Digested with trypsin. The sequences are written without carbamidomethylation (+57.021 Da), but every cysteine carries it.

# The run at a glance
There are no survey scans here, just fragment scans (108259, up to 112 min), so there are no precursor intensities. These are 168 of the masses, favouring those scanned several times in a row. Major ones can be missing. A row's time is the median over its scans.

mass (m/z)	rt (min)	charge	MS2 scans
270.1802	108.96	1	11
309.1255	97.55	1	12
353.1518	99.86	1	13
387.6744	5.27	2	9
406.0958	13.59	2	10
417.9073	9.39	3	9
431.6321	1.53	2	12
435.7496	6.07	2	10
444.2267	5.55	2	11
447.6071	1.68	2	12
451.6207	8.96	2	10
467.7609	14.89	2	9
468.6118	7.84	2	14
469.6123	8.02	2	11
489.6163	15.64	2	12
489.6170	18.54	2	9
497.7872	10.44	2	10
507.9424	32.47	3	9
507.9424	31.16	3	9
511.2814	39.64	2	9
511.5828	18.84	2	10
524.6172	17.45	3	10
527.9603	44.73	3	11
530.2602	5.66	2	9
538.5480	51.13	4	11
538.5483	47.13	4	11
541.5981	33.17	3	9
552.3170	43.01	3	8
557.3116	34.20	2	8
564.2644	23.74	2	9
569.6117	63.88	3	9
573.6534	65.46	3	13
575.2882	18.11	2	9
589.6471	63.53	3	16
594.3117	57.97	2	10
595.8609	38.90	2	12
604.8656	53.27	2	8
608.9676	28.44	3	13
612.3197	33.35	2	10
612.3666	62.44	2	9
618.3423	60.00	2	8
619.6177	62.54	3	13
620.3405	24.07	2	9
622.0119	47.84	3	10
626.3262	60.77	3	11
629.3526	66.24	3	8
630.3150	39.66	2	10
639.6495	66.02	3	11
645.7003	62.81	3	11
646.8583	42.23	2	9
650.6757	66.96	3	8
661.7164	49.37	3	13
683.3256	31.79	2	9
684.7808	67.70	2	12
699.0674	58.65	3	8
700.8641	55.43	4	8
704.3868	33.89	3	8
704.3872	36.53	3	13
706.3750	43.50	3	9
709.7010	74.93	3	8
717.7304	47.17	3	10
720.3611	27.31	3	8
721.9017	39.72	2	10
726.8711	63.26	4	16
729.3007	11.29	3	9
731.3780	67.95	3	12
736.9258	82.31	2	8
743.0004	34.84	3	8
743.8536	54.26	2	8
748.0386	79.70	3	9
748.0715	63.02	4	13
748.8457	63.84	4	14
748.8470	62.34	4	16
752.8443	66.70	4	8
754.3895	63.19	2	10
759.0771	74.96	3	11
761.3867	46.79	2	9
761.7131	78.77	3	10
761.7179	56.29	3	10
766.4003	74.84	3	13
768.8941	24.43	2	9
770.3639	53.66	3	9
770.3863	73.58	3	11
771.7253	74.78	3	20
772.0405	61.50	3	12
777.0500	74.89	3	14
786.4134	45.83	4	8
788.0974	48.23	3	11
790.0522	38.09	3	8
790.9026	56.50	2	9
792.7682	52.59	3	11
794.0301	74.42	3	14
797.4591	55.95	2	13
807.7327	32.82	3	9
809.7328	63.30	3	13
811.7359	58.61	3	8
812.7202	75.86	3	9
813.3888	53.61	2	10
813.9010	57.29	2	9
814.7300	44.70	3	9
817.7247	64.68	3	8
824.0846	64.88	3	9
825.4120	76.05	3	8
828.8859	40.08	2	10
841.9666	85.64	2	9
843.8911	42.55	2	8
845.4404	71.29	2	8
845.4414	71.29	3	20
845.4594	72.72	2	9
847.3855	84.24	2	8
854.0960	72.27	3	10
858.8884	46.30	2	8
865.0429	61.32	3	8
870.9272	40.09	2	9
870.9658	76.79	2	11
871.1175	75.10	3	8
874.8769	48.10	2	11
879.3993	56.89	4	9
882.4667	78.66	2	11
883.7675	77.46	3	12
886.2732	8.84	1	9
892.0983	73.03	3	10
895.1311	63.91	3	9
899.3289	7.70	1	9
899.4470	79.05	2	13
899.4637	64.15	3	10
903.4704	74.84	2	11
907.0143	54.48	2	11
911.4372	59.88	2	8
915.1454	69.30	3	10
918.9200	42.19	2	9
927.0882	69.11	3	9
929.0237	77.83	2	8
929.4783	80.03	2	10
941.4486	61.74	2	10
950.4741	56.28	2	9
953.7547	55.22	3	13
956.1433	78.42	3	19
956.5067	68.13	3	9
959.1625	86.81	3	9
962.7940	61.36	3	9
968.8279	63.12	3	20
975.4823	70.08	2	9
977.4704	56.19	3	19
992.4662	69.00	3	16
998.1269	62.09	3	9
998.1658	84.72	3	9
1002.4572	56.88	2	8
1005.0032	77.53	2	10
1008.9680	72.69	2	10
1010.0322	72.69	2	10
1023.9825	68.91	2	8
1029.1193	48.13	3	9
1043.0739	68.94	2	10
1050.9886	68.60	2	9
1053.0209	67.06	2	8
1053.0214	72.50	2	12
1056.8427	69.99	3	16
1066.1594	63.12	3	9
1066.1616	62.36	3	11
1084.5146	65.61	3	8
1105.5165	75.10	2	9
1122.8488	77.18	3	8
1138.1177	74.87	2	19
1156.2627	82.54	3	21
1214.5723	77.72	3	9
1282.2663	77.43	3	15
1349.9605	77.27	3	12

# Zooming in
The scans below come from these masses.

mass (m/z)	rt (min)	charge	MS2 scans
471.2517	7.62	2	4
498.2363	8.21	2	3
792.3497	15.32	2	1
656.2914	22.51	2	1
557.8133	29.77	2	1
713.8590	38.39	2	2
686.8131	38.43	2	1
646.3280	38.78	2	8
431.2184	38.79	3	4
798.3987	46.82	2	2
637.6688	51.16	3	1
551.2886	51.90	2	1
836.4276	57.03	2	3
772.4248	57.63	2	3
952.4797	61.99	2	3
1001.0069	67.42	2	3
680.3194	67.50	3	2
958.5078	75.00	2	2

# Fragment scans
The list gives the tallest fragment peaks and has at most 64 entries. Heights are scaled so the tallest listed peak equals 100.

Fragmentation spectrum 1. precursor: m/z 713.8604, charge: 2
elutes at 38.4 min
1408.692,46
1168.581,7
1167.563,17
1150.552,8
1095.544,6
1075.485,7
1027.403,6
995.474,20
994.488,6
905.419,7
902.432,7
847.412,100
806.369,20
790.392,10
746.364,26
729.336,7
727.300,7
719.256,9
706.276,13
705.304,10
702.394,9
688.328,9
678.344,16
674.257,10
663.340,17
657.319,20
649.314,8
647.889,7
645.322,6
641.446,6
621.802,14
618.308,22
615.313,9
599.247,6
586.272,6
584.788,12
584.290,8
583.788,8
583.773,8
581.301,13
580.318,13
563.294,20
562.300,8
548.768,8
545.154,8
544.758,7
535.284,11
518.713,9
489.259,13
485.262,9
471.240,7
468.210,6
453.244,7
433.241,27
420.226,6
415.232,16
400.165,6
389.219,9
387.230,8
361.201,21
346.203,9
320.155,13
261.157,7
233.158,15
Proposed sequence: IFATFTQEQVDK, firm, 99%
Marked peaks: {"361.20": "y(3)", "489.26": "y(4)", "618.31": "y(5)", "746.36": "y(6)", "847.41": "y(7)", "994.49": "y(8)", "1095.54": "y(9)", "583.79": "y(10)^2", "657.32": "y(11)^2", "261.16": "b(2)", "433.24": "b(4)", "580.32": "b(5)", "729.34": "y(6)-NH3", "415.23": "b(4)-H2O", "562.30": "b(5)-H2O", "663.34": "b(6)-H2O", "584.29": "y(10)^2 13C"}

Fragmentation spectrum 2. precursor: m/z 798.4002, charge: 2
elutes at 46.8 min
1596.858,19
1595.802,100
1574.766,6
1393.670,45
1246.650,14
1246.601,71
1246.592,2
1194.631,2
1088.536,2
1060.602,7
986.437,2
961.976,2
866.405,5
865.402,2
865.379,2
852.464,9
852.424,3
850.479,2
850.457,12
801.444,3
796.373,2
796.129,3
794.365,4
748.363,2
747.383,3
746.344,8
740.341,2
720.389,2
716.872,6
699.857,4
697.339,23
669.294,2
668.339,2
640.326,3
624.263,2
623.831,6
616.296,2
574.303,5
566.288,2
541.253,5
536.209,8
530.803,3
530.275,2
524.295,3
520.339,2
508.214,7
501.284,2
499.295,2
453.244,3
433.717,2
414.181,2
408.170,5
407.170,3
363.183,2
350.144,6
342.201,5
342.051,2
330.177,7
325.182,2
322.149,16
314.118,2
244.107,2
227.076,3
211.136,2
Proposed sequence: YWGEPIPIVHCPK, firm, 99%
Marked peaks: {"541.25": "y(4)", "640.33": "y(5)", "850.46": "y(7)", "1060.60": "y(9)", "530.80": "y(9)^2", "1246.65": "y(11)", "623.83": "y(11)^2", "716.87": "y(12)^2", "350.14": "b(2)", "407.17": "b(3)", "536.21": "b(4)", "746.34": "b(6)", "322.15": "a(2)", "508.21": "a(4)", "1595.80": "p"}
Probably co-isolated: VTFPGAGVAGICTSEK (2+, m/z 797.40): y(5) 624.26, y(7) 794.37, y(8) 865.40, y(13) 1246.60, y(14) 1393.67

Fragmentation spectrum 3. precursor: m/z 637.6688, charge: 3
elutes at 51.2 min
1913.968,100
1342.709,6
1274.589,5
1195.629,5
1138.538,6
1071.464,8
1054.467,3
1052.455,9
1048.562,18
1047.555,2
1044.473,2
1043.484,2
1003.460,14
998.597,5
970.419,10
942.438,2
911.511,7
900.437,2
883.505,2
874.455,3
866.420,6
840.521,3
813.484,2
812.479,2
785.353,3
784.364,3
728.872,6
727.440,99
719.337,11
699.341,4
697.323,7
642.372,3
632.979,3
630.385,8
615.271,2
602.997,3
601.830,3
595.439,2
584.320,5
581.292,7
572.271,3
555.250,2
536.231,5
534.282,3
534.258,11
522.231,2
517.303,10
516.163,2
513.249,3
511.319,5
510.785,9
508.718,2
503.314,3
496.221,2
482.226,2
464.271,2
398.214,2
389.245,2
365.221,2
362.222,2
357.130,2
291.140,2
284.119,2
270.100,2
Proposed sequence: RTEFYSEGTIPLQTLR, firm, 99%
Marked peaks: {"389.25": "y(3)", "517.30": "y(4)", "630.39": "y(5)", "727.44": "y(6)", "840.52": "y(7)", "998.60": "y(9)", "534.26": "b(4)", "697.32": "b(5)", "784.36": "b(6)", "970.42": "b(8)", "1071.46": "b(9)", "536.23": "b(9)^2"}

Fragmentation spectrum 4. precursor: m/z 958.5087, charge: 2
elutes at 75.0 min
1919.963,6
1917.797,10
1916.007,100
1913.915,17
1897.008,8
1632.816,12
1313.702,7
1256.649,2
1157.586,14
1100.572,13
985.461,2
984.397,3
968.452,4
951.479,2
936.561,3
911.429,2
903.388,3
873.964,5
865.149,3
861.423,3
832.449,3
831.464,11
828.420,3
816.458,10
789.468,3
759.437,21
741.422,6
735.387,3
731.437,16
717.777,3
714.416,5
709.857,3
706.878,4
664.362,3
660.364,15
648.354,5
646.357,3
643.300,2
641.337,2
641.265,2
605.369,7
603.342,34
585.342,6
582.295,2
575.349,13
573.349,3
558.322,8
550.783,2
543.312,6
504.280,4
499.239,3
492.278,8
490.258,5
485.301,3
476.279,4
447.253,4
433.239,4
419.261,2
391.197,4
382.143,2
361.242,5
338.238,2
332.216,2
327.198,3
Proposed sequence: GILYGVGVGPGDPELMTLK, firm, 99%
Marked peaks: {"361.24": "y(3)", "492.28": "y(4)", "605.37": "y(5)", "831.46": "y(7)", "1100.57": "y(10)", "550.78": "y(10)^2", "1157.59": "y(11)", "1256.65": "y(12)", "1313.70": "y(13)", "706.88": "y(14)^2", "735.39": "y(15)^2", "1632.82": "y(16)", "447.25": "b(4)", "504.28": "b(5)", "603.34": "b(6)", "660.36": "b(7)", "759.44": "b(8)", "816.46": "b(9)", "585.34": "b(6)-H2O", "741.42": "b(8)-H2O", "419.26": "a(4)", "575.35": "a(6)", "731.44": "a(8)", "1916.01": "p"}

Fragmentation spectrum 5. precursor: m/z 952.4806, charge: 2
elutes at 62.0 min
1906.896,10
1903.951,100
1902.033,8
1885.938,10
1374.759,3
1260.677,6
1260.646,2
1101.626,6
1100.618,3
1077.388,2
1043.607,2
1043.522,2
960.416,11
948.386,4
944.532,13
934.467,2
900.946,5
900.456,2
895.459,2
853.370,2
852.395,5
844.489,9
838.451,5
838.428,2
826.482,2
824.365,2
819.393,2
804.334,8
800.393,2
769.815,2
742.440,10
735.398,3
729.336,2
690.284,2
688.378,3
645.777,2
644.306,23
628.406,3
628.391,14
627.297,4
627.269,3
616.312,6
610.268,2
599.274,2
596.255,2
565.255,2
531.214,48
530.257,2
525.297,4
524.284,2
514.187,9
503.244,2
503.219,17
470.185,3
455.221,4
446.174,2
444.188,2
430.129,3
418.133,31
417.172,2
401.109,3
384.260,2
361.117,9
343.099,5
Proposed sequence: NDMGIICGVTTNPSLIAK, firm, 99%
Marked peaks: {"628.41": "y(6)", "742.44": "y(7)", "944.53": "y(9)", "1043.61": "y(10)", "1100.62": "y(11)", "1260.68": "y(12)", "895.46": "y(17)^2", "361.12": "b(3)", "418.13": "b(4)", "531.21": "b(5)", "644.31": "b(6)", "804.33": "b(7)", "960.42": "b(9)", "826.48": "y(8)-NH3", "735.40": "y(14)-NH3^2", "401.11": "b(4)-NH3", "514.19": "b(5)-NH3", "627.27": "b(6)-NH3", "616.31": "a(6)", "1903.95": "p"}

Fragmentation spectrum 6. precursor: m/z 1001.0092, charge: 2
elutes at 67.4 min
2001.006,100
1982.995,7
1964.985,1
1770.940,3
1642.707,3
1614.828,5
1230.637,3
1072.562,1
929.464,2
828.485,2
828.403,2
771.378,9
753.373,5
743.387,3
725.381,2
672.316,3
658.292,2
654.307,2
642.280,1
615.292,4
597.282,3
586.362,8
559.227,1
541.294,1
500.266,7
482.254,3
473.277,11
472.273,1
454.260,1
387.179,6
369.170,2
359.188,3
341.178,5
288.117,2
Proposed sequence: ETGVIDGVGTEDEILGQIR, firm, 99%
Marked peaks: {"473.28": "y(4)", "586.36": "y(5)", "828.49": "y(7)", "1072.56": "y(9)", "1230.64": "y(11)", "1614.83": "y(15)", "1770.94": "y(17)", "288.12": "b(3)", "387.18": "b(4)", "500.27": "b(5)", "615.29": "b(6)", "672.32": "b(7)", "771.38": "b(8)", "828.40": "b(9)", "929.46": "b(10)", "369.17": "b(4)-H2O", "482.25": "b(5)-H2O", "597.28": "b(6)-H2O", "654.31": "b(7)-H2O", "753.37": "b(8)-H2O", "359.19": "a(4)", "472.27": "a(5)", "743.39": "a(8)", "2001.01": "p"}

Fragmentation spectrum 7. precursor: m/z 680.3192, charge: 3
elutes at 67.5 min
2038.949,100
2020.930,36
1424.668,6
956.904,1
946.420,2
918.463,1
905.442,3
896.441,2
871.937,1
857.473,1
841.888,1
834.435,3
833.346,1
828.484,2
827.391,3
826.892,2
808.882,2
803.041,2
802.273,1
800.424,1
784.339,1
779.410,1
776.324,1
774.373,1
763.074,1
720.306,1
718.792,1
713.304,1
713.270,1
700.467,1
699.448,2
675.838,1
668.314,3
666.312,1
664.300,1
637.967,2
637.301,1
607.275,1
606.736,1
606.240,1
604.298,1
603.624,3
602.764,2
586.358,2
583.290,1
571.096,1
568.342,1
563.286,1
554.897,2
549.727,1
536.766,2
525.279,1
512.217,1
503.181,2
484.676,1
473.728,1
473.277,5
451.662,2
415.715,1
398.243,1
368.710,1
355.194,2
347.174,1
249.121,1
Proposed sequence: ETGVIDGVGTEDEILGQIR with a calcium ion in place of two protons (+37.947 Da); the site is not settled, tentative, 40%
Marked peaks: {"473.28": "y(4)", "586.36": "y(5)", "699.45": "y(6)", "828.48": "y(7)", "1424.67": "y(13)", "826.89": "y(15)^2", "603.62": "y(17)^3", "637.30": "y(18)^3", "896.44": "y(17)-NH3^2", "2038.95": "p", "827.39": "y(15)^2 13C"}

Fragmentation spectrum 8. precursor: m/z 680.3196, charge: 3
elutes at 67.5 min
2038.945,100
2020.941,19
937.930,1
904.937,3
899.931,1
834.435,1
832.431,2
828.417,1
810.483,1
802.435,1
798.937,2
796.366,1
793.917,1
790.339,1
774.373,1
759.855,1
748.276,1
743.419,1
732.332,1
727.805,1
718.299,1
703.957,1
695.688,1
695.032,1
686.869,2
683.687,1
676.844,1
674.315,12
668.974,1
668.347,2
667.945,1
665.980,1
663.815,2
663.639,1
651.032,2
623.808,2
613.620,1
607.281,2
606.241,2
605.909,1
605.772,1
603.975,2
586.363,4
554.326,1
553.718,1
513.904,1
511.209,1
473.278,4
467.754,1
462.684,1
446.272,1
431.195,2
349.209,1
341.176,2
Proposed sequence: ETGVIDGVGTEDEILGQIR plus a calcium ion in place of two protons (+37.947 Da), site not determined, tentative, 40%
Marked peaks: {"473.28": "y(4)", "586.36": "y(5)", "904.94": "y(17)^2", "828.42": "b(9)", "810.48": "y(7)-H2O", "674.32": "p-H2O^3"}

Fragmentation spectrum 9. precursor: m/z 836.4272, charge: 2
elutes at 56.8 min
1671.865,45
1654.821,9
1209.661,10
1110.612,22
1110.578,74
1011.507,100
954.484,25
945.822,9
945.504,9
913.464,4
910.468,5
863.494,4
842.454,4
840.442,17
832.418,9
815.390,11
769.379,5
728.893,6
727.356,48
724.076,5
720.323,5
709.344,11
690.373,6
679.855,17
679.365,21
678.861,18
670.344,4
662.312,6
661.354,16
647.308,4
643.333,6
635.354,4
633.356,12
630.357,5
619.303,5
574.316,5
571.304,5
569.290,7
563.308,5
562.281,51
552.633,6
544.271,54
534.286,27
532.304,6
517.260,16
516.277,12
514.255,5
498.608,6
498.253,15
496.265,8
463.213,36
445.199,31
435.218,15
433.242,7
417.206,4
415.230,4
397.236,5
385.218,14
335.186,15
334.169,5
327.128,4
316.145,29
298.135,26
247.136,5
Proposed sequence: ESVFVVGNIGTAYTSK, firm, 99%
Marked peaks: {"498.25": "y(4)", "569.29": "y(5)", "670.34": "y(6)", "727.36": "y(7)", "840.44": "y(8)", "954.48": "y(9)", "1011.51": "y(10)", "1110.58": "y(11)", "1209.66": "y(12)", "678.86": "y(13)^2", "316.15": "b(3)", "463.21": "b(4)", "562.28": "b(5)", "661.35": "b(6)", "832.42": "b(8)", "945.50": "b(9)", "709.34": "y(7)-H2O", "298.14": "b(3)-H2O", "445.20": "b(4)-H2O", "544.27": "b(5)-H2O", "643.33": "b(6)-H2O", "815.39": "b(8)-NH3", "534.29": "a(5)", "633.36": "a(6)", "433.24": "internal-SVFV", "679.37": "y(13)^2 13C"}

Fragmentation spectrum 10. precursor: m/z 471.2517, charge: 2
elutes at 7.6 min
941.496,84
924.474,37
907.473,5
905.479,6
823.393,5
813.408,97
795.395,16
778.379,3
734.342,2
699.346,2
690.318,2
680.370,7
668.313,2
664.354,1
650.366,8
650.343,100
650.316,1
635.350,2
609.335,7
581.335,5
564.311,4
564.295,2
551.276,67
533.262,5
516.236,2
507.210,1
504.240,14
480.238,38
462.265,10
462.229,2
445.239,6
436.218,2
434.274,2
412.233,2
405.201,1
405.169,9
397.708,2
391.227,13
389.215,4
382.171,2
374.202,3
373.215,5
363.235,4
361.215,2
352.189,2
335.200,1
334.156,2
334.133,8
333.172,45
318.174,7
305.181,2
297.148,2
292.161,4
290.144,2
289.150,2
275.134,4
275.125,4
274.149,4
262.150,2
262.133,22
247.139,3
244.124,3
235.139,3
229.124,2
Proposed sequence: KYVAFADK, firm, 99%
Marked peaks: {"262.13": "y(2)", "333.17": "y(3)", "480.24": "y(4)", "551.28": "y(5)", "650.34": "y(6)", "813.41": "y(7)", "292.16": "b(2)", "391.23": "b(3)", "462.27": "b(4)", "609.34": "b(5)", "680.37": "b(6)", "795.40": "b(7)", "244.12": "y(2)-H2O", "462.23": "y(4)-H2O", "533.26": "y(5)-H2O", "274.15": "b(2)-H2O", "275.13": "b(2)-NH3", "373.22": "b(3)-H2O", "374.20": "b(3)-NH3", "445.24": "b(4)-NH3", "778.38": "b(7)-NH3", "363.24": "a(3)", "434.27": "a(4)", "581.34": "a(5)", "941.50": "p", "290.14": "internal-AFA", "334.13": "internal-FAD", "389.22": "internal-VAFA", "405.17": "internal-AFAD"}

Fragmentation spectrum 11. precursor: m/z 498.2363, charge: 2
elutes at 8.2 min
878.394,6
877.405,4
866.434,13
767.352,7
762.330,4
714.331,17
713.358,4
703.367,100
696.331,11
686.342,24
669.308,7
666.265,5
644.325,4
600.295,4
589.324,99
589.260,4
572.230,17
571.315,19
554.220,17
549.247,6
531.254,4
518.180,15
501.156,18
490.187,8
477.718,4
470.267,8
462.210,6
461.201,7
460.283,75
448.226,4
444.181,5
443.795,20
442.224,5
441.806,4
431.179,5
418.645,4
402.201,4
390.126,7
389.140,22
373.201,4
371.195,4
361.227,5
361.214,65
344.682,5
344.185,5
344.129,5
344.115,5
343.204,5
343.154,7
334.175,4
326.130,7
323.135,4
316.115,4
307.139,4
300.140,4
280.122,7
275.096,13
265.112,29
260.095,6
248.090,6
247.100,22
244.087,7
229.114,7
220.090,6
Proposed sequence: EYNEVVSR, good, 95%
Marked peaks: {"361.21": "y(3)", "460.28": "y(4)", "589.32": "y(5)", "703.37": "y(6)", "866.43": "y(7)", "343.20": "y(3)-H2O", "344.19": "y(3)-NH3", "571.32": "y(5)-H2O", "686.34": "y(6)-NH3", "275.10": "b(2)-H2O", "389.14": "b(3)-H2O", "390.13": "b(3)-NH3", "518.18": "b(4)-H2O", "265.11": "a(2)", "229.11": "internal-EV", "442.22": "internal-NEVV"}

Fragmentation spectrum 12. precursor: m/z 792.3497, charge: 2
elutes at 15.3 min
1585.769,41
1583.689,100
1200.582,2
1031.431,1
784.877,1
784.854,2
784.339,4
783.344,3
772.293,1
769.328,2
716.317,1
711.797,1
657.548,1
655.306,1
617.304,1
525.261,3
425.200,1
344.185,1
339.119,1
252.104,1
Proposed sequence: HNSVETFDEYNTK, good, 90%
Marked peaks: {"525.26": "y(4)", "769.33": "y(6)", "252.10": "b(2)", "783.34": "p-H2O^2", "1583.69": "p"}

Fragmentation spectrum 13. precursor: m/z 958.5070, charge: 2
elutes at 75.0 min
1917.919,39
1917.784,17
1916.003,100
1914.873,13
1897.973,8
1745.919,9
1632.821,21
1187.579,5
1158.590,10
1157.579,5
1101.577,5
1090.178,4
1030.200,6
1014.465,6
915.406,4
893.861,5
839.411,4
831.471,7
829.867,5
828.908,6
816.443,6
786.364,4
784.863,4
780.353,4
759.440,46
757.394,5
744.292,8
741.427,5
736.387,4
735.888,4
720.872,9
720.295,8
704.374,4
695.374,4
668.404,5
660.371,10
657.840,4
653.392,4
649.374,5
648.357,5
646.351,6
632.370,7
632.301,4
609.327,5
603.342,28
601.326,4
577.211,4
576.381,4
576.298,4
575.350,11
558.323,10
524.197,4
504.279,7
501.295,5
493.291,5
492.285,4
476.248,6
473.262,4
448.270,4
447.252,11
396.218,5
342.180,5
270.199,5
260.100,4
Same precursor as scan 4 and at about the same time. Recurring here: that scan's b(5), b(6), b(7), b(8), y(4), y(7), y(11) and y(16).
Proposed sequence: GILYGVGVGPGDPELMTLK, firm, 99%
Marked peaks: {"492.29": "y(4)", "831.47": "y(7)", "1157.58": "y(11)", "1632.82": "y(16)", "1745.92": "y(17)", "447.25": "b(4)", "504.28": "b(5)", "603.34": "b(6)", "660.37": "b(7)", "759.44": "b(8)", "741.43": "b(8)-H2O", "575.35": "a(6)", "1916.00": "p"}

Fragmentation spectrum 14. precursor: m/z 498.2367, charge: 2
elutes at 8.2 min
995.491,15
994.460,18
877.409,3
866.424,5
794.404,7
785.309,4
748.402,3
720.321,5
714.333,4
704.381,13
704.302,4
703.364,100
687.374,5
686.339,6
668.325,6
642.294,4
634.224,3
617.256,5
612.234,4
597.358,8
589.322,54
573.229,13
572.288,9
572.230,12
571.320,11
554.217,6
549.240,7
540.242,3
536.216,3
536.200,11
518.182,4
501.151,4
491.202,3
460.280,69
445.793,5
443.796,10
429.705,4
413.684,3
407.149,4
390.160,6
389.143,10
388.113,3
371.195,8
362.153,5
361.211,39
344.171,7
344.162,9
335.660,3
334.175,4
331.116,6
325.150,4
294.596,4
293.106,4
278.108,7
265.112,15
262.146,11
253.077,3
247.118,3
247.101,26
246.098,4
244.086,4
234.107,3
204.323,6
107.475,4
The same precursor as scan 11 and at about the same time. Recurring here: scan 11's y(3), y(4), y(5), y(6) and y(7).
Proposed sequence: EYNEVVSR, good, 95%
Marked peaks: {"262.15": "y(2)", "361.21": "y(3)", "460.28": "y(4)", "589.32": "y(5)", "703.36": "y(6)", "866.42": "y(7)", "293.11": "b(2)", "407.15": "b(3)", "572.29": "y(5)-NH3", "686.34": "y(6)-NH3", "389.14": "b(3)-H2O", "518.18": "b(4)-H2O", "617.26": "b(5)-H2O", "265.11": "a(2)", "278.11": "internal-YN"}

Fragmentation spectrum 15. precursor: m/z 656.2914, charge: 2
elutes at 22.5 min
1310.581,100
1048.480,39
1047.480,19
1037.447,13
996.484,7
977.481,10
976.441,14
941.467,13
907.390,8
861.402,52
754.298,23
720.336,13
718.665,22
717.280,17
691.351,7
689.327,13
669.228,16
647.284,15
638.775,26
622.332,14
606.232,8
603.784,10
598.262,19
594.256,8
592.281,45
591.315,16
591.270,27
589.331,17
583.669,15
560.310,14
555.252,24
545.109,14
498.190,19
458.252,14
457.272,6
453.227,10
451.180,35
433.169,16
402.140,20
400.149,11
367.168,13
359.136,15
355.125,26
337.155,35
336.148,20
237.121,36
Proposed sequence: TYADAAQWEEK, firm, 99%
Marked peaks: {"591.27": "y(4)", "861.40": "y(7)", "976.44": "y(8)", "1047.48": "y(9)", "451.18": "b(4)", "907.39": "b(8)", "433.17": "b(4)-H2O", "237.12": "a(2)", "647.28": "p-H2O^2"}

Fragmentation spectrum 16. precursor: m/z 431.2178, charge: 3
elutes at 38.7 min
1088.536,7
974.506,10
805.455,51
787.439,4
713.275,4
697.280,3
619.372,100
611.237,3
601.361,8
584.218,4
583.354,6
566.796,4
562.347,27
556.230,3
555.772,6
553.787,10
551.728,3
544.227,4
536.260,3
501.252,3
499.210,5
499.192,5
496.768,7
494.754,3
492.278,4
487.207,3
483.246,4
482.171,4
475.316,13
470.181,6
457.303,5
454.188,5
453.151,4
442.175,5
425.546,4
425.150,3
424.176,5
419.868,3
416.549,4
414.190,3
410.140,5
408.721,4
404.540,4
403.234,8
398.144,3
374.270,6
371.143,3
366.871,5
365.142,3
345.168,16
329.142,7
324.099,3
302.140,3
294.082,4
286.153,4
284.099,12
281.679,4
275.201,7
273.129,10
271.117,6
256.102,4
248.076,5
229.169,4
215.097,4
Proposed sequence: WNWWGSTVKK, firm, 99%
Marked peaks: {"275.20": "y(2)", "374.27": "y(3)", "475.32": "y(4)", "562.35": "y(5)", "281.68": "y(5)^2", "619.37": "y(6)", "805.46": "y(7)", "403.23": "y(7)^2", "487.21": "b(3)", "457.30": "y(4)-H2O", "601.36": "y(6)-H2O", "787.44": "y(7)-H2O", "974.51": "y(8)-NH3", "1088.54": "y(9)-NH3", "284.10": "b(2)-NH3", "470.18": "b(3)-NH3", "713.28": "b(5)-NH3", "273.13": "a(2)", "425.55": "p-NH3^3", "544.23": "internal-NWWG"}

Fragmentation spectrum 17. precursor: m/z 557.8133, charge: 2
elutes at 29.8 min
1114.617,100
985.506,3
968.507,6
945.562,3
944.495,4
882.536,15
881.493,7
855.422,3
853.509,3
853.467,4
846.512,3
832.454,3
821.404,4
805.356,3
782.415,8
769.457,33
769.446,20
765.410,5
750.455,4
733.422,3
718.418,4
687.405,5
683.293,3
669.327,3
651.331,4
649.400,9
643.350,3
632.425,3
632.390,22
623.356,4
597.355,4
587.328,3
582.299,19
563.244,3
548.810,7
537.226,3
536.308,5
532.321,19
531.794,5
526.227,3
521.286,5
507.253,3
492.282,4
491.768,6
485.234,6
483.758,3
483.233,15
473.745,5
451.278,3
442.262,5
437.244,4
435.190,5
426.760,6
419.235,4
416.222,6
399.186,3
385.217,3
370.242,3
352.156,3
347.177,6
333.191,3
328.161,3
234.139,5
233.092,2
Proposed sequence: MTIHVSLVSK, firm, 99%
Marked peaks: {"234.14": "y(2)", "632.39": "y(6)", "769.46": "y(7)", "882.54": "y(8)", "233.09": "b(2)", "483.23": "b(4)", "582.30": "b(5)", "669.33": "b(6)", "782.42": "b(7)", "881.49": "b(8)", "968.51": "b(9)", "328.16": "b(3)-H2O", "651.33": "b(6)-H2O", "548.81": "p-H2O^2", "1114.62": "p", "437.24": "internal-IHVS"}

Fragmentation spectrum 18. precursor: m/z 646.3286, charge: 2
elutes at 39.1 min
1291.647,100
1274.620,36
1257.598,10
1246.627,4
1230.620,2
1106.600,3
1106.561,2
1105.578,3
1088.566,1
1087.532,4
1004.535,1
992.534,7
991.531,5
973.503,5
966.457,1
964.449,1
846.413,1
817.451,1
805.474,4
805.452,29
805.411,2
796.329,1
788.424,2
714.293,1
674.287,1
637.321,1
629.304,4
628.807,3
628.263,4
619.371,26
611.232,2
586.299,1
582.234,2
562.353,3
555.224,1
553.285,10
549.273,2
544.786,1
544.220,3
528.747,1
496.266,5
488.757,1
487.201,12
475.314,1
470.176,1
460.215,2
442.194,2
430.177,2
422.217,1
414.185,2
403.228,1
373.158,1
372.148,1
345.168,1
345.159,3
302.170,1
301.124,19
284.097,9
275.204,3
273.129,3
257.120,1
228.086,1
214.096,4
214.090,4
The same neutral mass as scan 16, in a different charge state and at about the same time. The peaks in common include that scan's b(3), y(2), y(4), y(5), y(6), y(7) and y(7)^2.
Proposed sequence: WNWWGSTVKK, firm, 99%
Marked peaks: {"275.20": "y(2)", "475.31": "y(4)", "562.35": "y(5)", "619.37": "y(6)", "805.45": "y(7)", "403.23": "y(7)^2", "991.53": "y(8)", "496.27": "y(8)^2", "1105.58": "y(9)", "553.29": "y(9)^2", "301.12": "b(2)", "487.20": "b(3)", "788.42": "y(7)-NH3", "973.50": "y(8)-H2O", "1088.57": "y(9)-NH3", "544.79": "y(9)-NH3^2", "284.10": "b(2)-NH3", "470.18": "b(3)-NH3", "273.13": "a(2)", "637.32": "p-H2O^2", "1291.65": "p"}

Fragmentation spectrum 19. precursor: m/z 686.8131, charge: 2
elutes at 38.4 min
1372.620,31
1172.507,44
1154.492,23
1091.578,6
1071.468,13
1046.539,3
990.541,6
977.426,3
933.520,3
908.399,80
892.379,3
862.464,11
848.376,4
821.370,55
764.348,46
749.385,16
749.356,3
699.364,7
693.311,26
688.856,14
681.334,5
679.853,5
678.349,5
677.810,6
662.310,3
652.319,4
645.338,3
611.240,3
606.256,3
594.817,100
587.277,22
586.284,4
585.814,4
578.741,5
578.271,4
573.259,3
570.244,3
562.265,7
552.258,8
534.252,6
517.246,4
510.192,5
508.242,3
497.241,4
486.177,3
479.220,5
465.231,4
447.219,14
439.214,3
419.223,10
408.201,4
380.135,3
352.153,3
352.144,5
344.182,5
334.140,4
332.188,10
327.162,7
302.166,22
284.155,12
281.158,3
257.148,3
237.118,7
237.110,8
Proposed sequence: SITYSGAMNWSR, firm, 99%
Marked peaks: {"562.27": "y(4)", "693.31": "y(5)", "764.35": "y(6)", "821.37": "y(7)", "908.40": "y(8)", "1071.47": "y(9)", "1172.51": "y(10)", "302.17": "b(3)", "465.23": "b(4)", "552.26": "b(5)", "1154.49": "y(10)-H2O", "284.16": "b(3)-H2O", "447.22": "b(4)-H2O", "534.25": "b(5)-H2O", "662.31": "b(7)-H2O", "677.81": "p-H2O^2", "1372.62": "p"}

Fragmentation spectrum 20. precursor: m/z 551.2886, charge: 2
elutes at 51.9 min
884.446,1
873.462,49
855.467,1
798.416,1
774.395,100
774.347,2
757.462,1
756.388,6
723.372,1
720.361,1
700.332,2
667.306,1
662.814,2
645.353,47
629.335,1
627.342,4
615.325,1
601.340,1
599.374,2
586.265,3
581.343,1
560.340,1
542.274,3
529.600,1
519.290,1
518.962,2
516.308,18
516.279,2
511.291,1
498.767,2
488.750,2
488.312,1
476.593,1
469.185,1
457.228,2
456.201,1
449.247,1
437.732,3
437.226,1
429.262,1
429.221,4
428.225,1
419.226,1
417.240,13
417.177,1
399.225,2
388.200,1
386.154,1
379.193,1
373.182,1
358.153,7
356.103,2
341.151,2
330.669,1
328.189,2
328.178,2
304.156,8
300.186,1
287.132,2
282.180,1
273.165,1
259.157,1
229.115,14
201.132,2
Proposed sequence: DLVEEVIER, firm, 99%
Marked peaks: {"304.16": "y(2)", "417.24": "y(3)", "516.31": "y(4)", "645.35": "y(5)", "774.40": "y(6)", "873.46": "y(7)", "437.23": "y(7)^2", "229.12": "b(2)", "328.19": "b(3)", "457.23": "b(4)", "586.27": "b(5)", "798.42": "b(7)", "287.13": "y(2)-NH3", "399.23": "y(3)-H2O", "627.34": "y(5)-H2O", "756.39": "y(6)-H2O", "379.19": "y(6)-NH3^2", "855.47": "y(7)-H2O", "428.23": "y(7)-H2O^2", "300.19": "a(3)", "542.27": "p-H2O^2"}

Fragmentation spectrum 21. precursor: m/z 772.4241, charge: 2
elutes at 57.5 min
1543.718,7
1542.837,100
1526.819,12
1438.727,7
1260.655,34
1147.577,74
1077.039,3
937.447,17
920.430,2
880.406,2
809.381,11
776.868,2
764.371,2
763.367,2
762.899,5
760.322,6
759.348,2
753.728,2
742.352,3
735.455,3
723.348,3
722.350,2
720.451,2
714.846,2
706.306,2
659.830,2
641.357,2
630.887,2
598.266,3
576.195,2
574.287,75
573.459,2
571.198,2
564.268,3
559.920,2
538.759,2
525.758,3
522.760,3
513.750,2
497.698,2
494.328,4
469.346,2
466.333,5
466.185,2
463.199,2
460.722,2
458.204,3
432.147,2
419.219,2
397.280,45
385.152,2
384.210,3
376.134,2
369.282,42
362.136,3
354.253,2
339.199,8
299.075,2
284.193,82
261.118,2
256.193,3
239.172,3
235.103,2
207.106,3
Proposed sequence: LGLIPLQSCSSLGAK, good, 90%
Marked peaks: {"722.35": "y(7)", "809.38": "y(8)", "937.45": "y(9)", "525.76": "y(10)^2", "1147.58": "y(11)", "574.29": "y(11)^2", "1260.66": "y(12)", "284.19": "b(3)", "397.28": "b(4)", "494.33": "b(5)", "920.43": "y(9)-NH3", "369.28": "a(4)", "466.33": "a(5)", "339.20": "internal-PLQ"}

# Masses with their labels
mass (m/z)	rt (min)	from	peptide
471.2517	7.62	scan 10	KYVAFADK
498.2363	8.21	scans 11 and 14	EYNEVVSR
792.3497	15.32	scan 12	HNSVETFDEYNTK
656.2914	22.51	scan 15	TYADAAQWEEK
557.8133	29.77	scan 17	MTIHVSLVSK
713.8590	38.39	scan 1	IFATFTQEQVDK
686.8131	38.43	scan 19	SITYSGAMNWSR
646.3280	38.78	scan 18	WNWWGSTVKK
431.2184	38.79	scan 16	WNWWGSTVKK
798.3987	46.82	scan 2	YWGEPIPIVHCPK
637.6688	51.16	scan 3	RTEFYSEGTIPLQTLR
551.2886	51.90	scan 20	DLVEEVIER
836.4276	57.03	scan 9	ESVFVVGNIGTAYTSK
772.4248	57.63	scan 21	LGLIPLQSCSSLGAK
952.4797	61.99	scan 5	NDMGIICGVTTNPSLIAK
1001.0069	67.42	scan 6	ETGVIDGVGTEDEILGQIR
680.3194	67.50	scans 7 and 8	ETGVIDGVGTEDEILGQIR with a calcium ion in place of two protons (+37.947 Da); the site is not settled (only a guess)
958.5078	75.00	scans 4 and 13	GILYGVGVGPGDPELMTLK